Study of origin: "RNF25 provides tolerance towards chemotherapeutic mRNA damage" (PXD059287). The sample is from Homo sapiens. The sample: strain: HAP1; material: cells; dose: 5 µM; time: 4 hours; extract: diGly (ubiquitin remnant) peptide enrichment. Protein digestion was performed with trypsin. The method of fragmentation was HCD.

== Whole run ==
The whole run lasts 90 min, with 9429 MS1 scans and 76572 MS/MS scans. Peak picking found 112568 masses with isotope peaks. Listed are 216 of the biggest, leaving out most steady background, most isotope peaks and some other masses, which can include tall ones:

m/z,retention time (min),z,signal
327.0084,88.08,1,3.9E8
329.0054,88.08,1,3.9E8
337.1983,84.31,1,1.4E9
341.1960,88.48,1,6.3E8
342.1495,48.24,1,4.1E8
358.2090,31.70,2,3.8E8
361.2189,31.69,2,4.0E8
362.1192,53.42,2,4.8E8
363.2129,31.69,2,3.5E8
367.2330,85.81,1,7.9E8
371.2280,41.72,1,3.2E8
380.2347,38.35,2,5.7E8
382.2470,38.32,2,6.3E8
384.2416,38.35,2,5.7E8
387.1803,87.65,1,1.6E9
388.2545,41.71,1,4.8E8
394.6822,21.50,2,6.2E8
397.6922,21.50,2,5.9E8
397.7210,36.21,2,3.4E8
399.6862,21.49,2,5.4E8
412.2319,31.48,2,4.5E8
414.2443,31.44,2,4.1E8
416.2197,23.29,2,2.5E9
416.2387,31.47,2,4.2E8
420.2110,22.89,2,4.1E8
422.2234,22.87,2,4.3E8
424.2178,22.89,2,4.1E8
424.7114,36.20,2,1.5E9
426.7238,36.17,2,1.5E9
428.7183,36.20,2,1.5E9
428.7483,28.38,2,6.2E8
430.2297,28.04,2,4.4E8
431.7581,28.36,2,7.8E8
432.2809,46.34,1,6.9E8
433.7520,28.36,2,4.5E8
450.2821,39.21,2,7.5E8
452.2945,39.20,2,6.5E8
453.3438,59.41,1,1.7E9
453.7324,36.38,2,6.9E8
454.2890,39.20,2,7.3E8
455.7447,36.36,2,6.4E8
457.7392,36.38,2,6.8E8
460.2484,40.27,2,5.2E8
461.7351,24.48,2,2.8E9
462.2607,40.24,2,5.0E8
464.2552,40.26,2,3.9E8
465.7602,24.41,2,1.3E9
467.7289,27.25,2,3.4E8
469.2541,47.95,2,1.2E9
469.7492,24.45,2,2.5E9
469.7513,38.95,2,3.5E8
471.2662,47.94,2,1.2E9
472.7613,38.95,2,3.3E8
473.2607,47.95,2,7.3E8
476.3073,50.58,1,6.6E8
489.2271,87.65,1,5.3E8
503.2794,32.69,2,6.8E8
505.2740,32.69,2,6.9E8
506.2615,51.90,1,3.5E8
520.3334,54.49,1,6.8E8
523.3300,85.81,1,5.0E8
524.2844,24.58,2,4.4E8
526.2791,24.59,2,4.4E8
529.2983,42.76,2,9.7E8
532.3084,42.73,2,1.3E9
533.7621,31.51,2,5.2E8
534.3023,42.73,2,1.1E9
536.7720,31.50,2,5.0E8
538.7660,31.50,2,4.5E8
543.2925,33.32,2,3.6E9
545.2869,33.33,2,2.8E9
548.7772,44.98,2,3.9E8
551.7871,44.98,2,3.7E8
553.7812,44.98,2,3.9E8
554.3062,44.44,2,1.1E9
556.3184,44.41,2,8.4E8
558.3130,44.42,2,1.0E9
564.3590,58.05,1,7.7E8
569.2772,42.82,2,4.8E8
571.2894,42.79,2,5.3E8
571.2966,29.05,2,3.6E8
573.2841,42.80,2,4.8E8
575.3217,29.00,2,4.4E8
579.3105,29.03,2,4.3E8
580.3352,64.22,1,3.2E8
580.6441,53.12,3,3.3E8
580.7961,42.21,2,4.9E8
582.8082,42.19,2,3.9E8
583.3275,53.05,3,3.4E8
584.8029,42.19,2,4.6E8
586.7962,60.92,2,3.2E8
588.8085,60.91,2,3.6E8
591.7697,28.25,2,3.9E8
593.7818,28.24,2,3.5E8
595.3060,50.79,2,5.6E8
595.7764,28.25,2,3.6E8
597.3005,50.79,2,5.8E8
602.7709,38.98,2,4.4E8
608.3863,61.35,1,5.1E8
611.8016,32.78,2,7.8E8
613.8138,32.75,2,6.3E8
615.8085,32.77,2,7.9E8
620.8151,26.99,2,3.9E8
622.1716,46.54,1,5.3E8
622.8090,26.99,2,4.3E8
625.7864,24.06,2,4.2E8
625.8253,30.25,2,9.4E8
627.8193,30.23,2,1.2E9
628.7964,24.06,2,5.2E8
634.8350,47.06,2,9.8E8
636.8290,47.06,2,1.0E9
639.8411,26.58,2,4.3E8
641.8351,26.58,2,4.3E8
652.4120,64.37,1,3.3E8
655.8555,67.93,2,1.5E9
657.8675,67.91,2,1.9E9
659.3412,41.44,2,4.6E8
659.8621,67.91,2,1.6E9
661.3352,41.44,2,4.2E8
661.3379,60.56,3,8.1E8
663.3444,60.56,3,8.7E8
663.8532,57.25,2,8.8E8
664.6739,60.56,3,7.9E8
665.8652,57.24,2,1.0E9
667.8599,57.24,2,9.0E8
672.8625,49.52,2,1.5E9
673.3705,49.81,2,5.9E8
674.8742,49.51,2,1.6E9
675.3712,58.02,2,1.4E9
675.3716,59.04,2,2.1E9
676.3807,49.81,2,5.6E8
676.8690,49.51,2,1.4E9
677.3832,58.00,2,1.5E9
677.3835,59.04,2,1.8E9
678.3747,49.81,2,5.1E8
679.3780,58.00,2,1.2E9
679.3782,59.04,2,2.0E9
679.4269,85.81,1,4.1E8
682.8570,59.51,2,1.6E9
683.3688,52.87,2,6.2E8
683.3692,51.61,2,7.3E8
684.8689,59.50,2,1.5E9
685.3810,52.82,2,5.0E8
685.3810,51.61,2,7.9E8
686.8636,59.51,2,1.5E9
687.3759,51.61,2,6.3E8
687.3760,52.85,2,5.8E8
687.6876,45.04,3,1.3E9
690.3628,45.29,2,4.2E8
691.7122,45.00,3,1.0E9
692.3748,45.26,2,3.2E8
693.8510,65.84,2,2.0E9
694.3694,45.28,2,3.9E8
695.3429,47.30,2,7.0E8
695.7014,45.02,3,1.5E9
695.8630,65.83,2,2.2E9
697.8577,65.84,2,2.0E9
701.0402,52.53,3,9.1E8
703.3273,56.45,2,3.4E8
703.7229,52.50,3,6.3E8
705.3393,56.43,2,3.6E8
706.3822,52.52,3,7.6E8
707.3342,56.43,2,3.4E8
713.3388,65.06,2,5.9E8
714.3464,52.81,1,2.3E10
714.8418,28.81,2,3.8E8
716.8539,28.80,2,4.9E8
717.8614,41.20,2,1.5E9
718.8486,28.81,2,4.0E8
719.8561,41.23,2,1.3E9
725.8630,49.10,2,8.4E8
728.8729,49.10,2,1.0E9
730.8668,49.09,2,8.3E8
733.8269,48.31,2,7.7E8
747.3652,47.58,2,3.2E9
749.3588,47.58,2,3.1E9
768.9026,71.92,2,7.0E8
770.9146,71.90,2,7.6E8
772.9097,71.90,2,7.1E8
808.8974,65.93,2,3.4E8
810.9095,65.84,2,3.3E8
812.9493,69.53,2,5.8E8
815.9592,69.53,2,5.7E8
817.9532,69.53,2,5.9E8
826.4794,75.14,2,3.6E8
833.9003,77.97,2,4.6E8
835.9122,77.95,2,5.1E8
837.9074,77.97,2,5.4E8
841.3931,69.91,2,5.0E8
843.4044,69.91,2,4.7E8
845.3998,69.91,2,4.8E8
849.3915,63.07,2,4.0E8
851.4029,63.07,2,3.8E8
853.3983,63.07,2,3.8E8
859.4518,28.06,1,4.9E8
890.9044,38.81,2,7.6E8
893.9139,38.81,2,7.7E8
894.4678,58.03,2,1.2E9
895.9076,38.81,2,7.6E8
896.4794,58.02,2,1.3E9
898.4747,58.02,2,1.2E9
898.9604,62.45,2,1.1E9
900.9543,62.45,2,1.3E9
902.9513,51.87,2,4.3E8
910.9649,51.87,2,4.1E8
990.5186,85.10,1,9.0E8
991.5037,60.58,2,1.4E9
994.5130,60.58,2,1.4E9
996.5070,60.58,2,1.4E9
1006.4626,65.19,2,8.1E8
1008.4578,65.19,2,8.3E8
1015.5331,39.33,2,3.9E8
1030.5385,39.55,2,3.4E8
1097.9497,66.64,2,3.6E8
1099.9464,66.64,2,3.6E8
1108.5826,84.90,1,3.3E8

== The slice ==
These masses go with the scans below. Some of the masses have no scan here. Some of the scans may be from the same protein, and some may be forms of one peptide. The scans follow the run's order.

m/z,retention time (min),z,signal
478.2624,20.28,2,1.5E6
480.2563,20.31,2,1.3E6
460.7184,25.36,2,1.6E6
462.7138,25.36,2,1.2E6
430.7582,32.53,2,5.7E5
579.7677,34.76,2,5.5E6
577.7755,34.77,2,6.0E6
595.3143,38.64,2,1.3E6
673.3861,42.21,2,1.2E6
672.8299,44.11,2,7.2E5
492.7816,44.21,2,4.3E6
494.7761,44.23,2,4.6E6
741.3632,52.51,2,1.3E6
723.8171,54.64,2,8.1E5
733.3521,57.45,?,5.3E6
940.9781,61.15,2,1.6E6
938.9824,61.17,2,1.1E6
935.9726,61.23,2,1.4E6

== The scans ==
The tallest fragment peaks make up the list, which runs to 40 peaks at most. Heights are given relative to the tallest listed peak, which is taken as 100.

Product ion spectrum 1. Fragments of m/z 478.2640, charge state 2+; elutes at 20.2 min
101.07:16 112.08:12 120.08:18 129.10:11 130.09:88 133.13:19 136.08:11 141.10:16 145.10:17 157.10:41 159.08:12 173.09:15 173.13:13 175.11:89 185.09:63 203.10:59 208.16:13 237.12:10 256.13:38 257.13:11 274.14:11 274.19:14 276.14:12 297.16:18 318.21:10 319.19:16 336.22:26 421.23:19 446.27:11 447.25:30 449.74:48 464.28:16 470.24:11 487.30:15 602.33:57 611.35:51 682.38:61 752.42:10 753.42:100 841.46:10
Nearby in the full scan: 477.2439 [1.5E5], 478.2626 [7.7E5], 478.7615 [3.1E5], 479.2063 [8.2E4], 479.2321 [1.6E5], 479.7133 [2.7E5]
Annotation:
mz,ion
101.07,immonium Q
120.08,immonium F
133.13,y1-H2O
145.10,internal TA-CO
173.09,internal TA
175.11,a2
185.09,b2-H2O
203.10,b2
208.16,y2
256.13,b3-H2O
257.13,internal QQ
274.14,b3
276.14,internal FQ
318.21,y3-H2O
319.19,y3-NH3
336.22,y3
446.27,y4-H2O
447.25,y4-NH3
464.28,y4
611.35,y5
682.38,y6
753.42,y7
Candidate: TTAAFQQGK(+4.03) 0.99

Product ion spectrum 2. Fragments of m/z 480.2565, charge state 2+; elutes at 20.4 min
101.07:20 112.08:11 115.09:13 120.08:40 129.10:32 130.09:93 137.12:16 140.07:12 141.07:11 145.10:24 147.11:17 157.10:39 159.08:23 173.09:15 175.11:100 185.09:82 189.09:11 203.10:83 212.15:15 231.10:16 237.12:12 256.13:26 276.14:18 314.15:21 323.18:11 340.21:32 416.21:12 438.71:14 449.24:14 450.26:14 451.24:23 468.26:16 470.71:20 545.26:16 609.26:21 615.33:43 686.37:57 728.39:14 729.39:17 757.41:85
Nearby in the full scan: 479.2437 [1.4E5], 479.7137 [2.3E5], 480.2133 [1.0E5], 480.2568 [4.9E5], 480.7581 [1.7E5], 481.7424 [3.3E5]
Relative to scan 1, this peptide measures about 3.99 Da heavier. The peaks in common include that scan's b2. Moved by the same mass: scan 1's y2 to 212.15, y3 to 340.21, y4 to 468.26, y5 to 615.33, y6 to 686.37.
Annotation:
mz,ion
101.07,immonium Q
120.08,immonium F
137.12,y1-H2O
145.10,internal TA-CO
173.09,internal TA
175.11,a2
185.09,b2-H2O
203.10,b2
212.15,y2
256.13,b3-H2O
276.14,internal FQ
323.18,y3-NH3
340.21,y3
450.26,y4-H2O
451.24,y4-NH3
468.26,y4
615.33,y5
686.37,y6
757.41,y7
Candidate: TTAAFQQGK(+8.01) 0.99

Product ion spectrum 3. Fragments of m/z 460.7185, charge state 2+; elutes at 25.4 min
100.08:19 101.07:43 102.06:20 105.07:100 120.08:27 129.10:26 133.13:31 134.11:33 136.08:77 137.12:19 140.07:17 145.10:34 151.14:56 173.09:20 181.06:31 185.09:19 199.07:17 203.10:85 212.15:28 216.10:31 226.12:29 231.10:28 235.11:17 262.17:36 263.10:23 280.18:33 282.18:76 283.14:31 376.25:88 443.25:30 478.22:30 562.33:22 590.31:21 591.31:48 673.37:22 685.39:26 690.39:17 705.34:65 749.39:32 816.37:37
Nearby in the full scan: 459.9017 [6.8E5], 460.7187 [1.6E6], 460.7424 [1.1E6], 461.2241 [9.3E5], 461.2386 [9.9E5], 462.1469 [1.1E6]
Annotation:
mz,ion
101.07,immonium Q
102.06,immonium E
120.08,immonium F
133.13,y1-H2O
134.11,y1-NH3
136.08,immonium Y
151.14,y1
199.07,b2-NH3
216.10,b2
262.17,y2-H2O
280.18,y2
443.25,y3
590.31,y4
705.34,y5
816.37,y6-NH3
Candidate: SQDFYEK(+4.03) 0.99

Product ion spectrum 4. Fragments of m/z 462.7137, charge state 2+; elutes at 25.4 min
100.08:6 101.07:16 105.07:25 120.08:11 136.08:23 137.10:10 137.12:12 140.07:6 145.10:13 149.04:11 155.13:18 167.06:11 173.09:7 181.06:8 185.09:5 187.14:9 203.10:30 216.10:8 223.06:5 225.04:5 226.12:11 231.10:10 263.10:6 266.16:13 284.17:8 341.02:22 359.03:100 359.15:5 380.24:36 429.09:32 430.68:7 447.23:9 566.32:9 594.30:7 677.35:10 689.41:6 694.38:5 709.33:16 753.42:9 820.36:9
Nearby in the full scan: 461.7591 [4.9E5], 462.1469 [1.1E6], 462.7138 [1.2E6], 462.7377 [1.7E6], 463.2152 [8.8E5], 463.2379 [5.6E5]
Against scan 3, this peptide measures about 3.99 Da heavier. Shared peaks include scan 3's b2. Moved by the same mass: scan 3's y1 to 155.13, y2 to 284.17, y3 to 447.23, y4 to 594.30, y5 to 709.33.
Annotation:
mz,ion
101.07,immonium Q
120.08,immonium F
136.08,immonium Y
137.12,y1-H2O
155.13,y1
216.10,b2
266.16,y2-H2O
284.17,y2
447.23,y3
594.30,y4
709.33,y5
820.36,y6-NH3
Candidate: SQDFYEK(+8.01) 0.99

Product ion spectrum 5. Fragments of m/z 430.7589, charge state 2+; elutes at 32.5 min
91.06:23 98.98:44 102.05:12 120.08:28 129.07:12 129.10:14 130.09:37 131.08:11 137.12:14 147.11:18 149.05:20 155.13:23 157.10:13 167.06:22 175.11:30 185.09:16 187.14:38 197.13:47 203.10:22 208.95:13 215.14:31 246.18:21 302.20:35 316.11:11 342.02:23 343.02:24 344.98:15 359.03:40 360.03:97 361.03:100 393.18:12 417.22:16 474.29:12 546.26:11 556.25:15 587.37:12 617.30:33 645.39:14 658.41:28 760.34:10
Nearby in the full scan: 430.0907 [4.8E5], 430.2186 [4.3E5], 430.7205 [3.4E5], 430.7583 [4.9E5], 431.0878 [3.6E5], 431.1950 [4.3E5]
Annotation:
mz,ion
102.05,immonium E
129.10,y1-H2O
130.09,y1-NH3
147.11,y1
175.11,a2
185.09,b2-H2O
203.10,b2
246.18,y2
474.29,y4
587.37,y5
658.41,y6
Candidate: TTAIVEVK 0.99

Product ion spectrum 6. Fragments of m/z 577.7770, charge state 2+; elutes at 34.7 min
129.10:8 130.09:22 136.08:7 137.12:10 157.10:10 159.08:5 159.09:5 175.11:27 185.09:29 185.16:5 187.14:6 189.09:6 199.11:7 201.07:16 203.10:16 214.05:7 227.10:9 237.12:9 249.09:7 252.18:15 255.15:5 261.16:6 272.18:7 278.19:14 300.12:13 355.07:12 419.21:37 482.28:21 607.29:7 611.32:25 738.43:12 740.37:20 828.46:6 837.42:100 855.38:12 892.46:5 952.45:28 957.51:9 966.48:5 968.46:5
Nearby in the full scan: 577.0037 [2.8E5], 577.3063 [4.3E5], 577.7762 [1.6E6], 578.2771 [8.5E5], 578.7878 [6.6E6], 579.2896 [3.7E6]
Annotation:
mz,ion
175.11,a2
185.09,b2-H2O
199.11,internal PE-CO
203.10,b2
227.10,internal PE
261.16,y2-NH3
278.19,y2
300.12,b3-H2O
419.21,y7²⁺
482.28,y4
611.32,y5
740.37,y6
837.42,y7
952.45,y8
Candidate: TTDPEEGFPR(+6.02) 0.99

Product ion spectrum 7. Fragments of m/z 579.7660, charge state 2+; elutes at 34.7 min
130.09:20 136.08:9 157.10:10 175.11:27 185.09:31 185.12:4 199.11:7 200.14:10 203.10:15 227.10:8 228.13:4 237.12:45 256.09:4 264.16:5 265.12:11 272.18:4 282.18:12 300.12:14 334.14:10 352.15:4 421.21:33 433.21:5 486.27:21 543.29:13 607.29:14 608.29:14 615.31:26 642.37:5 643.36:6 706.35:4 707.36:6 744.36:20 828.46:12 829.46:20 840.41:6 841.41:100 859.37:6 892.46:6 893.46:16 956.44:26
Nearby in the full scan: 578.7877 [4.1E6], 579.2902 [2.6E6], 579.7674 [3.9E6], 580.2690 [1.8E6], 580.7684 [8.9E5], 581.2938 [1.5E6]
Against scan 6, this peptide measures about 3.98 Da heavier. Recurring here: that scan's b2. Shifted by that mass, divided by the ion's charge: scan 6's y4 to 486.27, y5 to 615.31, y6 to 744.36, y7 to 841.41, y7²⁺ to 421.21.
Annotation:
mz,ion
175.11,a2
185.09,b2-H2O
199.11,internal PE-CO
203.10,b2
227.10,internal PE
282.18,y2
300.12,b3-H2O
334.14,internal EGF
421.21,y7²⁺
486.27,y4
615.31,y5
744.36,y6
841.41,y7
956.44,y8
Candidate: TTDPEEGFPR(+10.01) 0.99

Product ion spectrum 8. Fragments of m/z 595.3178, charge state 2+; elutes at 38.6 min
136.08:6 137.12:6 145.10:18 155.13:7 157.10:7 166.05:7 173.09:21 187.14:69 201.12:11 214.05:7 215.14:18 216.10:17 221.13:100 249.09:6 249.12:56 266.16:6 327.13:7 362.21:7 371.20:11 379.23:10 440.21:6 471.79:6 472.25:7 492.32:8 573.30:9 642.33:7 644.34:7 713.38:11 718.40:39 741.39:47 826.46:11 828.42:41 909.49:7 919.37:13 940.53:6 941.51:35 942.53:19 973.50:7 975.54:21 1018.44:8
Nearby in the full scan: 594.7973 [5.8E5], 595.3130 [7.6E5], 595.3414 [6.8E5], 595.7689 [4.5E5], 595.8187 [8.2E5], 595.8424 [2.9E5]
Annotation:
mz,ion
137.12,y1-H2O
145.10,internal AT-CO
155.13,y1
173.09,internal AT
201.12,internal LS
221.13,a2
249.12,b2
362.21,b3
371.20,y7²⁺
472.25,y4
573.30,y5
644.34,y6
741.39,y7
828.42,y8
941.51,y9
Candidate: TFLSPATSETK(+8.01) 0.99

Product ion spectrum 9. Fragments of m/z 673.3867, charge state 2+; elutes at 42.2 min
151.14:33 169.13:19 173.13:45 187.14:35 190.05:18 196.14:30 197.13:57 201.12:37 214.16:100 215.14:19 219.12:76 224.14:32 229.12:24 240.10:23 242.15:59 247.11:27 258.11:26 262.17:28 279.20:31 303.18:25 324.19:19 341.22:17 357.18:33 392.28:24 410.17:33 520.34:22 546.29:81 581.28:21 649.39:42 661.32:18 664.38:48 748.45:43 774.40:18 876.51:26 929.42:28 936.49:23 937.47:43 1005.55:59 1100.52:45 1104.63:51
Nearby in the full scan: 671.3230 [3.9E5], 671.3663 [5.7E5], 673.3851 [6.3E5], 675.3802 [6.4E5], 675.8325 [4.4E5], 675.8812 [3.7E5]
Annotation:
mz,ion
151.14,y1
201.12,internal VE-CO
214.16,a2
224.14,b2-H2O
229.12,internal VE
240.10,internal EQ-H2O
242.15,b2
258.11,internal EQ
262.17,y2-NH3
279.20,y2
324.19,b3-NH3
341.22,b3
357.18,internal VEQ
392.28,y3
520.34,y4
649.39,y5
664.38,parent-H2O²⁺
748.45,y6
876.51,y7
936.49,b8-H2O
937.47,b8-NH3
1005.55,y8
1104.63,y9
Candidate: QLVEQVEQIQK(+4.03) 0.99

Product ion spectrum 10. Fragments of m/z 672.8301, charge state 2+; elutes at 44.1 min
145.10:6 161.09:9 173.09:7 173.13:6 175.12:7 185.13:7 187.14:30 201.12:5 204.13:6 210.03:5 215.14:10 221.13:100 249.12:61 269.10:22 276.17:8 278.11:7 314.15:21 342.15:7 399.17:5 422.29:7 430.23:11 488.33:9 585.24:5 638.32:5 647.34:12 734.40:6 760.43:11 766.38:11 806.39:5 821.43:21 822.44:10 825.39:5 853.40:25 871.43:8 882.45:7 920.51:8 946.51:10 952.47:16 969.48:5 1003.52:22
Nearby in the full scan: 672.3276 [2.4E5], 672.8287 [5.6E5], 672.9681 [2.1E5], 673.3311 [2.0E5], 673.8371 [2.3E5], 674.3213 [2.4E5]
Annotation:
mz,ion
175.12,y1
276.17,y2
314.15,a2
342.15,b2
399.17,b3
585.24,b5
647.34,y4
760.43,y5
946.51,y7
1003.52,y8
Candidate: C[+125.0477]IGGEIEK[+114.0429]TR 0.90

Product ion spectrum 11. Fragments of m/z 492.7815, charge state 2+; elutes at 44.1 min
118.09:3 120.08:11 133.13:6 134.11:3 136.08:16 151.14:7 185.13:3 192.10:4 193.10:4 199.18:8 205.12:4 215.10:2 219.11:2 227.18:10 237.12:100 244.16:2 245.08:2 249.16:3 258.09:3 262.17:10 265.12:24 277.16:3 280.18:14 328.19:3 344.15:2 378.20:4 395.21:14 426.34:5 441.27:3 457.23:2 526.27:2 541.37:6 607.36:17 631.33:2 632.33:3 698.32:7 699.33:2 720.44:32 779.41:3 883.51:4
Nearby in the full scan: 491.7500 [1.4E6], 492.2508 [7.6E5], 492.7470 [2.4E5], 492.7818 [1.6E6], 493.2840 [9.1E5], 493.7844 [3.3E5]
Annotation:
mz,ion
133.13,y1-H2O
134.11,y1-NH3
136.08,immonium Y
151.14,y1
199.18,internal LL-CO
215.10,internal VD
227.18,internal LL
237.12,a2
245.08,internal DE
249.16,internal YL-CO
262.17,y2-H2O
265.12,b2
277.16,internal YL
280.18,y2
328.19,internal LVD
344.15,internal VDE
378.20,b3
395.21,y3
441.27,internal LLVD
457.23,internal LVDE
607.36,y5
720.44,y6
883.51,y7
Candidate: TYLLVDEK(+4.03) 0.99

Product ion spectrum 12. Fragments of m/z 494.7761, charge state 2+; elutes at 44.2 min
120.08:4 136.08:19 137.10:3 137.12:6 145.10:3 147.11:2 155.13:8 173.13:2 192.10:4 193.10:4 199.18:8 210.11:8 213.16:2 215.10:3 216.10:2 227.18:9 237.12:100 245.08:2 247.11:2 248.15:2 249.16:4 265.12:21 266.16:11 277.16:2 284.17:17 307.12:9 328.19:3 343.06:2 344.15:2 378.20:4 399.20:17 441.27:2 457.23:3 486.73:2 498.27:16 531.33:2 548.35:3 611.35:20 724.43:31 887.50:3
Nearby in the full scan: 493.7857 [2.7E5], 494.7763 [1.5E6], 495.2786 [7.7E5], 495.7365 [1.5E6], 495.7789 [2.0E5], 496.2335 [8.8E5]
Relative to scan 11, this peptide measures about 3.99 Da heavier. Recurring here: scan 11's b2 and b3. Moved by the same mass: that scan's y1 to 155.13, y2 to 284.17, y3 to 399.20, y5 to 611.35, y6 to 724.43.
Annotation:
mz,ion
136.08,immonium Y
137.12,y1-H2O
155.13,y1
199.18,internal LL-CO
213.16,internal LV
215.10,internal VD
227.18,internal LL
237.12,a2
245.08,internal DE
247.11,b2-H2O
249.16,internal YL-CO
265.12,b2
266.16,y2-H2O
277.16,internal YL
284.17,y2
328.19,internal LVD
344.15,internal VDE
378.20,b3
399.20,y3
441.27,internal LLVD
457.23,internal LVDE
498.27,y4
611.35,y5
724.43,y6
887.50,y7
Candidate: TYLLVDEK(+8.01) 0.99

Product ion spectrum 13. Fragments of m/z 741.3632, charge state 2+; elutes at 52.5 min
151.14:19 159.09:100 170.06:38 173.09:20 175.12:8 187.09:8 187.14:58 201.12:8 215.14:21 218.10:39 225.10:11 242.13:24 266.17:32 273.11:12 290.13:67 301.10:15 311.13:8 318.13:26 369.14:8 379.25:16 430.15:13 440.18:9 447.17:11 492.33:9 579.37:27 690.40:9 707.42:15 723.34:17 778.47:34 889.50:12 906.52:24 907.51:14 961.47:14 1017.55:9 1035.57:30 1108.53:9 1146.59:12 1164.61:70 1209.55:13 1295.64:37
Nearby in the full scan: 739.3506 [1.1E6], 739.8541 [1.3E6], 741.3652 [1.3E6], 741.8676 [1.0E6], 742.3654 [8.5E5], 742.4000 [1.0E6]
Annotation:
mz,ion
151.14,y1
159.09,immonium W
201.12,internal SL
266.17,y2
290.13,a2
318.13,b2
379.25,y3
447.17,b3
492.33,y4
579.37,y5
690.40,y6-NH3
707.42,y6
778.47,y7
889.50,y8-NH3
906.52,y8
1017.55,y9-H2O
1035.57,y9
1146.59,y10-H2O
1164.61,y10
1295.64,y11
Candidate: WMEEQAQSLIDK(+4.03) 0.99

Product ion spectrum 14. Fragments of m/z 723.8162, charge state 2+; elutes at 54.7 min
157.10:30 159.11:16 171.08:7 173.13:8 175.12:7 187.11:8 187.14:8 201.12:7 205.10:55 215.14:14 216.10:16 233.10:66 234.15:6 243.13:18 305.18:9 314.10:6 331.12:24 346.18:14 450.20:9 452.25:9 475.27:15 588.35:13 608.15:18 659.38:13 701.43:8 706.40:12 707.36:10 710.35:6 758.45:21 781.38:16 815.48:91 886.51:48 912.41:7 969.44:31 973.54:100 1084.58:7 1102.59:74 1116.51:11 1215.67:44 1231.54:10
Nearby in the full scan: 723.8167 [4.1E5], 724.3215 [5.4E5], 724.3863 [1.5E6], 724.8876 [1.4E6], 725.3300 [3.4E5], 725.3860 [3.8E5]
Annotation:
mz,ion
216.10,b2
234.15,y2
305.18,y3
314.10,b3-NH3
331.12,b3
452.25,y4
710.35,y6
781.38,y7
912.41,y8
969.44,y9
1116.51,y10
1231.54,y11
Candidate: TNDFGMAEEFASK 0.99

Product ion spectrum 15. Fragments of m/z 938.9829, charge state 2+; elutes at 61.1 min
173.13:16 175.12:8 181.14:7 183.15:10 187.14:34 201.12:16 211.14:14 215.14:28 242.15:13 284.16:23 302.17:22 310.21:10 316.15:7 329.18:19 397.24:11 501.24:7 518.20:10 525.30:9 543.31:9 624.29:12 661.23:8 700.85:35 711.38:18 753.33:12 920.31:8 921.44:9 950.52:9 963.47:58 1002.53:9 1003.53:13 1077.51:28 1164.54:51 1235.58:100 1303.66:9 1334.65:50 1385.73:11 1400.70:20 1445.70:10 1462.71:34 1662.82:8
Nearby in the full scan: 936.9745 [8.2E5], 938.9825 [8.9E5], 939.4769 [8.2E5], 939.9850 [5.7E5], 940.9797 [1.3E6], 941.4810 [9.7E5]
Annotation:
mz,ion
173.13,internal LS-CO
181.14,y1
183.15,internal PI-CO
187.14,a2
201.12,internal LS
211.14,internal PI
215.14,b2
242.15,internal LQ
284.16,b3-H2O
302.17,b3
329.18,internal SLQ
397.24,b4-H2O
525.30,b5-H2O
543.31,b5
624.29,y4
753.33,y5
963.47,y7
1077.51,y8
1164.54,y9
1235.58,y10
1334.65,y11
1462.71,y12
1662.82,y14
Candidate: TLSLQVASNPIEC[+125.0477]SQR[+6.0201] 0.90

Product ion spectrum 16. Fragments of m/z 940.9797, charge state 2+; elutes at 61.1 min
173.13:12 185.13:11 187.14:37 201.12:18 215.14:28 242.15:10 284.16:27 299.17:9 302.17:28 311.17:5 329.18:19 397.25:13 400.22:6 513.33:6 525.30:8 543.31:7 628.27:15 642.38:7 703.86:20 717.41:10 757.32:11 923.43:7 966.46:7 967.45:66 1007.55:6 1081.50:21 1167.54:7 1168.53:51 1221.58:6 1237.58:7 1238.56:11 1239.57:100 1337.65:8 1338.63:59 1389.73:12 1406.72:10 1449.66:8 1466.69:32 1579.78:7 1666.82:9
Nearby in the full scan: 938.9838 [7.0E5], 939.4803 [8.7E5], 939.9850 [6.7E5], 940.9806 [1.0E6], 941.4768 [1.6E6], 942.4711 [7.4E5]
Against scan 15, the neutral mass is about 3.99 Da heavier. Shared peaks include that scan's b2, b3 and b5. Moved by the same mass: scan 15's y1 to 185.13, y4 to 628.27, y5 to 757.32, y7 to 967.45, y8 to 1081.50.
Annotation:
mz,ion
173.13,internal LS-CO
185.13,y1
187.14,a2
201.12,internal LS
215.14,b2
242.15,internal LQ
284.16,b3-H2O
299.17,internal QVA
302.17,b3
311.17,internal SLQ-H2O
329.18,internal SLQ
397.25,b4-H2O
400.22,y3
525.30,b5-H2O
543.31,b5
628.27,y4
642.38,b6
757.32,y5
967.45,y7
1081.50,y8
1168.53,y9
1239.57,y10
1338.63,y11
1449.66,y12-NH3
1466.69,y12
1579.78,y13
1666.82,y14
Candidate: TLSLQVASNPIEC[+125.0477]SQR[+10.0083] 0.90

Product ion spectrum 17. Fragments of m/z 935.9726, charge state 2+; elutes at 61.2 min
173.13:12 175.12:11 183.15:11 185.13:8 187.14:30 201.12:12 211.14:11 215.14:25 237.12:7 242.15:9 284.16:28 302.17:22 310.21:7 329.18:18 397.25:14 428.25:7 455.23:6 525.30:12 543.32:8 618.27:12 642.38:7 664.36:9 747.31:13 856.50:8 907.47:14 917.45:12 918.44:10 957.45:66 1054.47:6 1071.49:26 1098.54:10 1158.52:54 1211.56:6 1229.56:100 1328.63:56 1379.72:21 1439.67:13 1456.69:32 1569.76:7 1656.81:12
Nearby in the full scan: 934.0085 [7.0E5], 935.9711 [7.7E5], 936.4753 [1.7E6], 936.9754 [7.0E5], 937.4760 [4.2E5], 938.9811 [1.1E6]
Compared with scan 15, this peptide measures about 6.02 Da lighter. The peaks in common include that scan's b2, b3 and b5. Moved by the same mass: scan 15's y1 to 175.12, y4 to 618.27, y5 to 747.31, y7 to 957.45, y8 to 1071.49.
Annotation:
mz,ion
173.13,internal LS-CO
175.12,y1
183.15,internal PI-CO
187.14,a2
201.12,internal LS
211.14,internal PI
215.14,b2
242.15,internal LQ
284.16,b3-H2O
302.17,b3
329.18,internal SLQ
397.25,b4-H2O
428.25,internal SLQV
525.30,b5-H2O
543.32,b5
618.27,y4
642.38,b6
747.31,y5
957.45,y7
1054.47,y8-NH3
1071.49,y8
1158.52,y9
1211.56,y10-H2O
1229.56,y10
1328.63,y11
1439.67,y12-NH3
1456.69,y12
1569.76,y13
1656.81,y14
Candidate: TLSLQVASNPIEC[+125.0477]SQR 0.90

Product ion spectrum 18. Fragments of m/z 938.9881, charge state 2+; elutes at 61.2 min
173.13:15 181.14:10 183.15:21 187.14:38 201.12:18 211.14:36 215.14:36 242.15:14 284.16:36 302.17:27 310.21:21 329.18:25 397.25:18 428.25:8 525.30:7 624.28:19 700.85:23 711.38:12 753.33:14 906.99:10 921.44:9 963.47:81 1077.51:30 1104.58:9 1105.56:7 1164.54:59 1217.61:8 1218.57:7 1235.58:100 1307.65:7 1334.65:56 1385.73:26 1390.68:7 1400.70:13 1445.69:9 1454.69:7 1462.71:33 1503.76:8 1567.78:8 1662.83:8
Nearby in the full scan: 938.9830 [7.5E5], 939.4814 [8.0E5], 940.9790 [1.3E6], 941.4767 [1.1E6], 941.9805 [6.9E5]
Same precursor as scan 15 and at about the same time. Recurring here: that scan's y5, y7, y8, y9, y10, y11, y12 and y14.
Annotation:
mz,ion
173.13,internal LS-CO
181.14,y1
183.15,internal PI-CO
187.14,a2
201.12,internal LS
211.14,internal PI
215.14,b2
242.15,internal LQ
284.16,b3-H2O
302.17,b3
329.18,internal SLQ
397.25,b4-H2O
428.25,internal SLQV
525.30,b5-H2O
753.33,y5
963.47,y7
1077.51,y8
1164.54,y9
1218.57,y10-NH3
1235.58,y10
1334.65,y11
1445.69,y12-NH3
1462.71,y12
1662.83,y14
Candidate: TLSLQVASNPIEC[+125.0477]SQR[+6.0201] 0.90

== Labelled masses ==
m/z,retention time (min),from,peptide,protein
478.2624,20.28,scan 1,TTAAFQQGK(+4.03),SNRPC
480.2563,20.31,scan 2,TTAAFQQGK(+8.01),SNRPC
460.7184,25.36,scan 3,SQDFYEK(+4.03),NDUFAF2
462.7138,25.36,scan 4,SQDFYEK(+8.01),NDUFAF2
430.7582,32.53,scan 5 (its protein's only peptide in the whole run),TTAIVEVK,BLTP1 (rests on one peptide)
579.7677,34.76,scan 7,TTDPEEGFPR(+10.01),NFATC1
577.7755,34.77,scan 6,TTDPEEGFPR(+6.02),NFATC1
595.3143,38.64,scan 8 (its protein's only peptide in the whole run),TFLSPATSETK(+8.01),CACHD1 (rests on one peptide)
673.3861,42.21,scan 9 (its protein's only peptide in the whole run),QLVEQVEQIQK(+4.03),TMED9 (rests on one peptide)
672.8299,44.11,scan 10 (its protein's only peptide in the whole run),C[+125.0477]IGGEIEK[+114.0429]TR,ATP11B (rests on one peptide)
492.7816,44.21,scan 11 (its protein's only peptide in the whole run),TYLLVDEK(+4.03),XPO4 (rests on one peptide)
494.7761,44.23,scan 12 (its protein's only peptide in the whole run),TYLLVDEK(+8.01),XPO4 (rests on one peptide)
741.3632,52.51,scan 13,WMEEQAQSLIDK(+4.03),SNRPC
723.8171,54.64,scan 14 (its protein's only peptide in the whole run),TNDFGMAEEFASK,TANC1 (rests on one peptide)
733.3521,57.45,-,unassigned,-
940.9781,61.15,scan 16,TLSLQVASNPIEC[+125.0477]SQR[+10.0083],NFATC1
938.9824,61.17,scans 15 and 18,TLSLQVASNPIEC[+125.0477]SQR[+6.0201],NFATC1
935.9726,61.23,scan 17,TLSLQVASNPIEC[+125.0477]SQR,NFATC1

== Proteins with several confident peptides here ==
- Scans 1, 2 and 13: 2 peptides of U1 small nuclear ribonucleoprotein C (SNRPC, P09234). These scans cover residues 41-61 of its 159 residues.
- Scans 6, 7, 15, 16, 17 and 18: 2 peptides of Nuclear factor of activated T-cells, cytoplasmic 1 (NFATC1, O95644). These scans cover residues 214-223 and 575-590 of its 943 residues.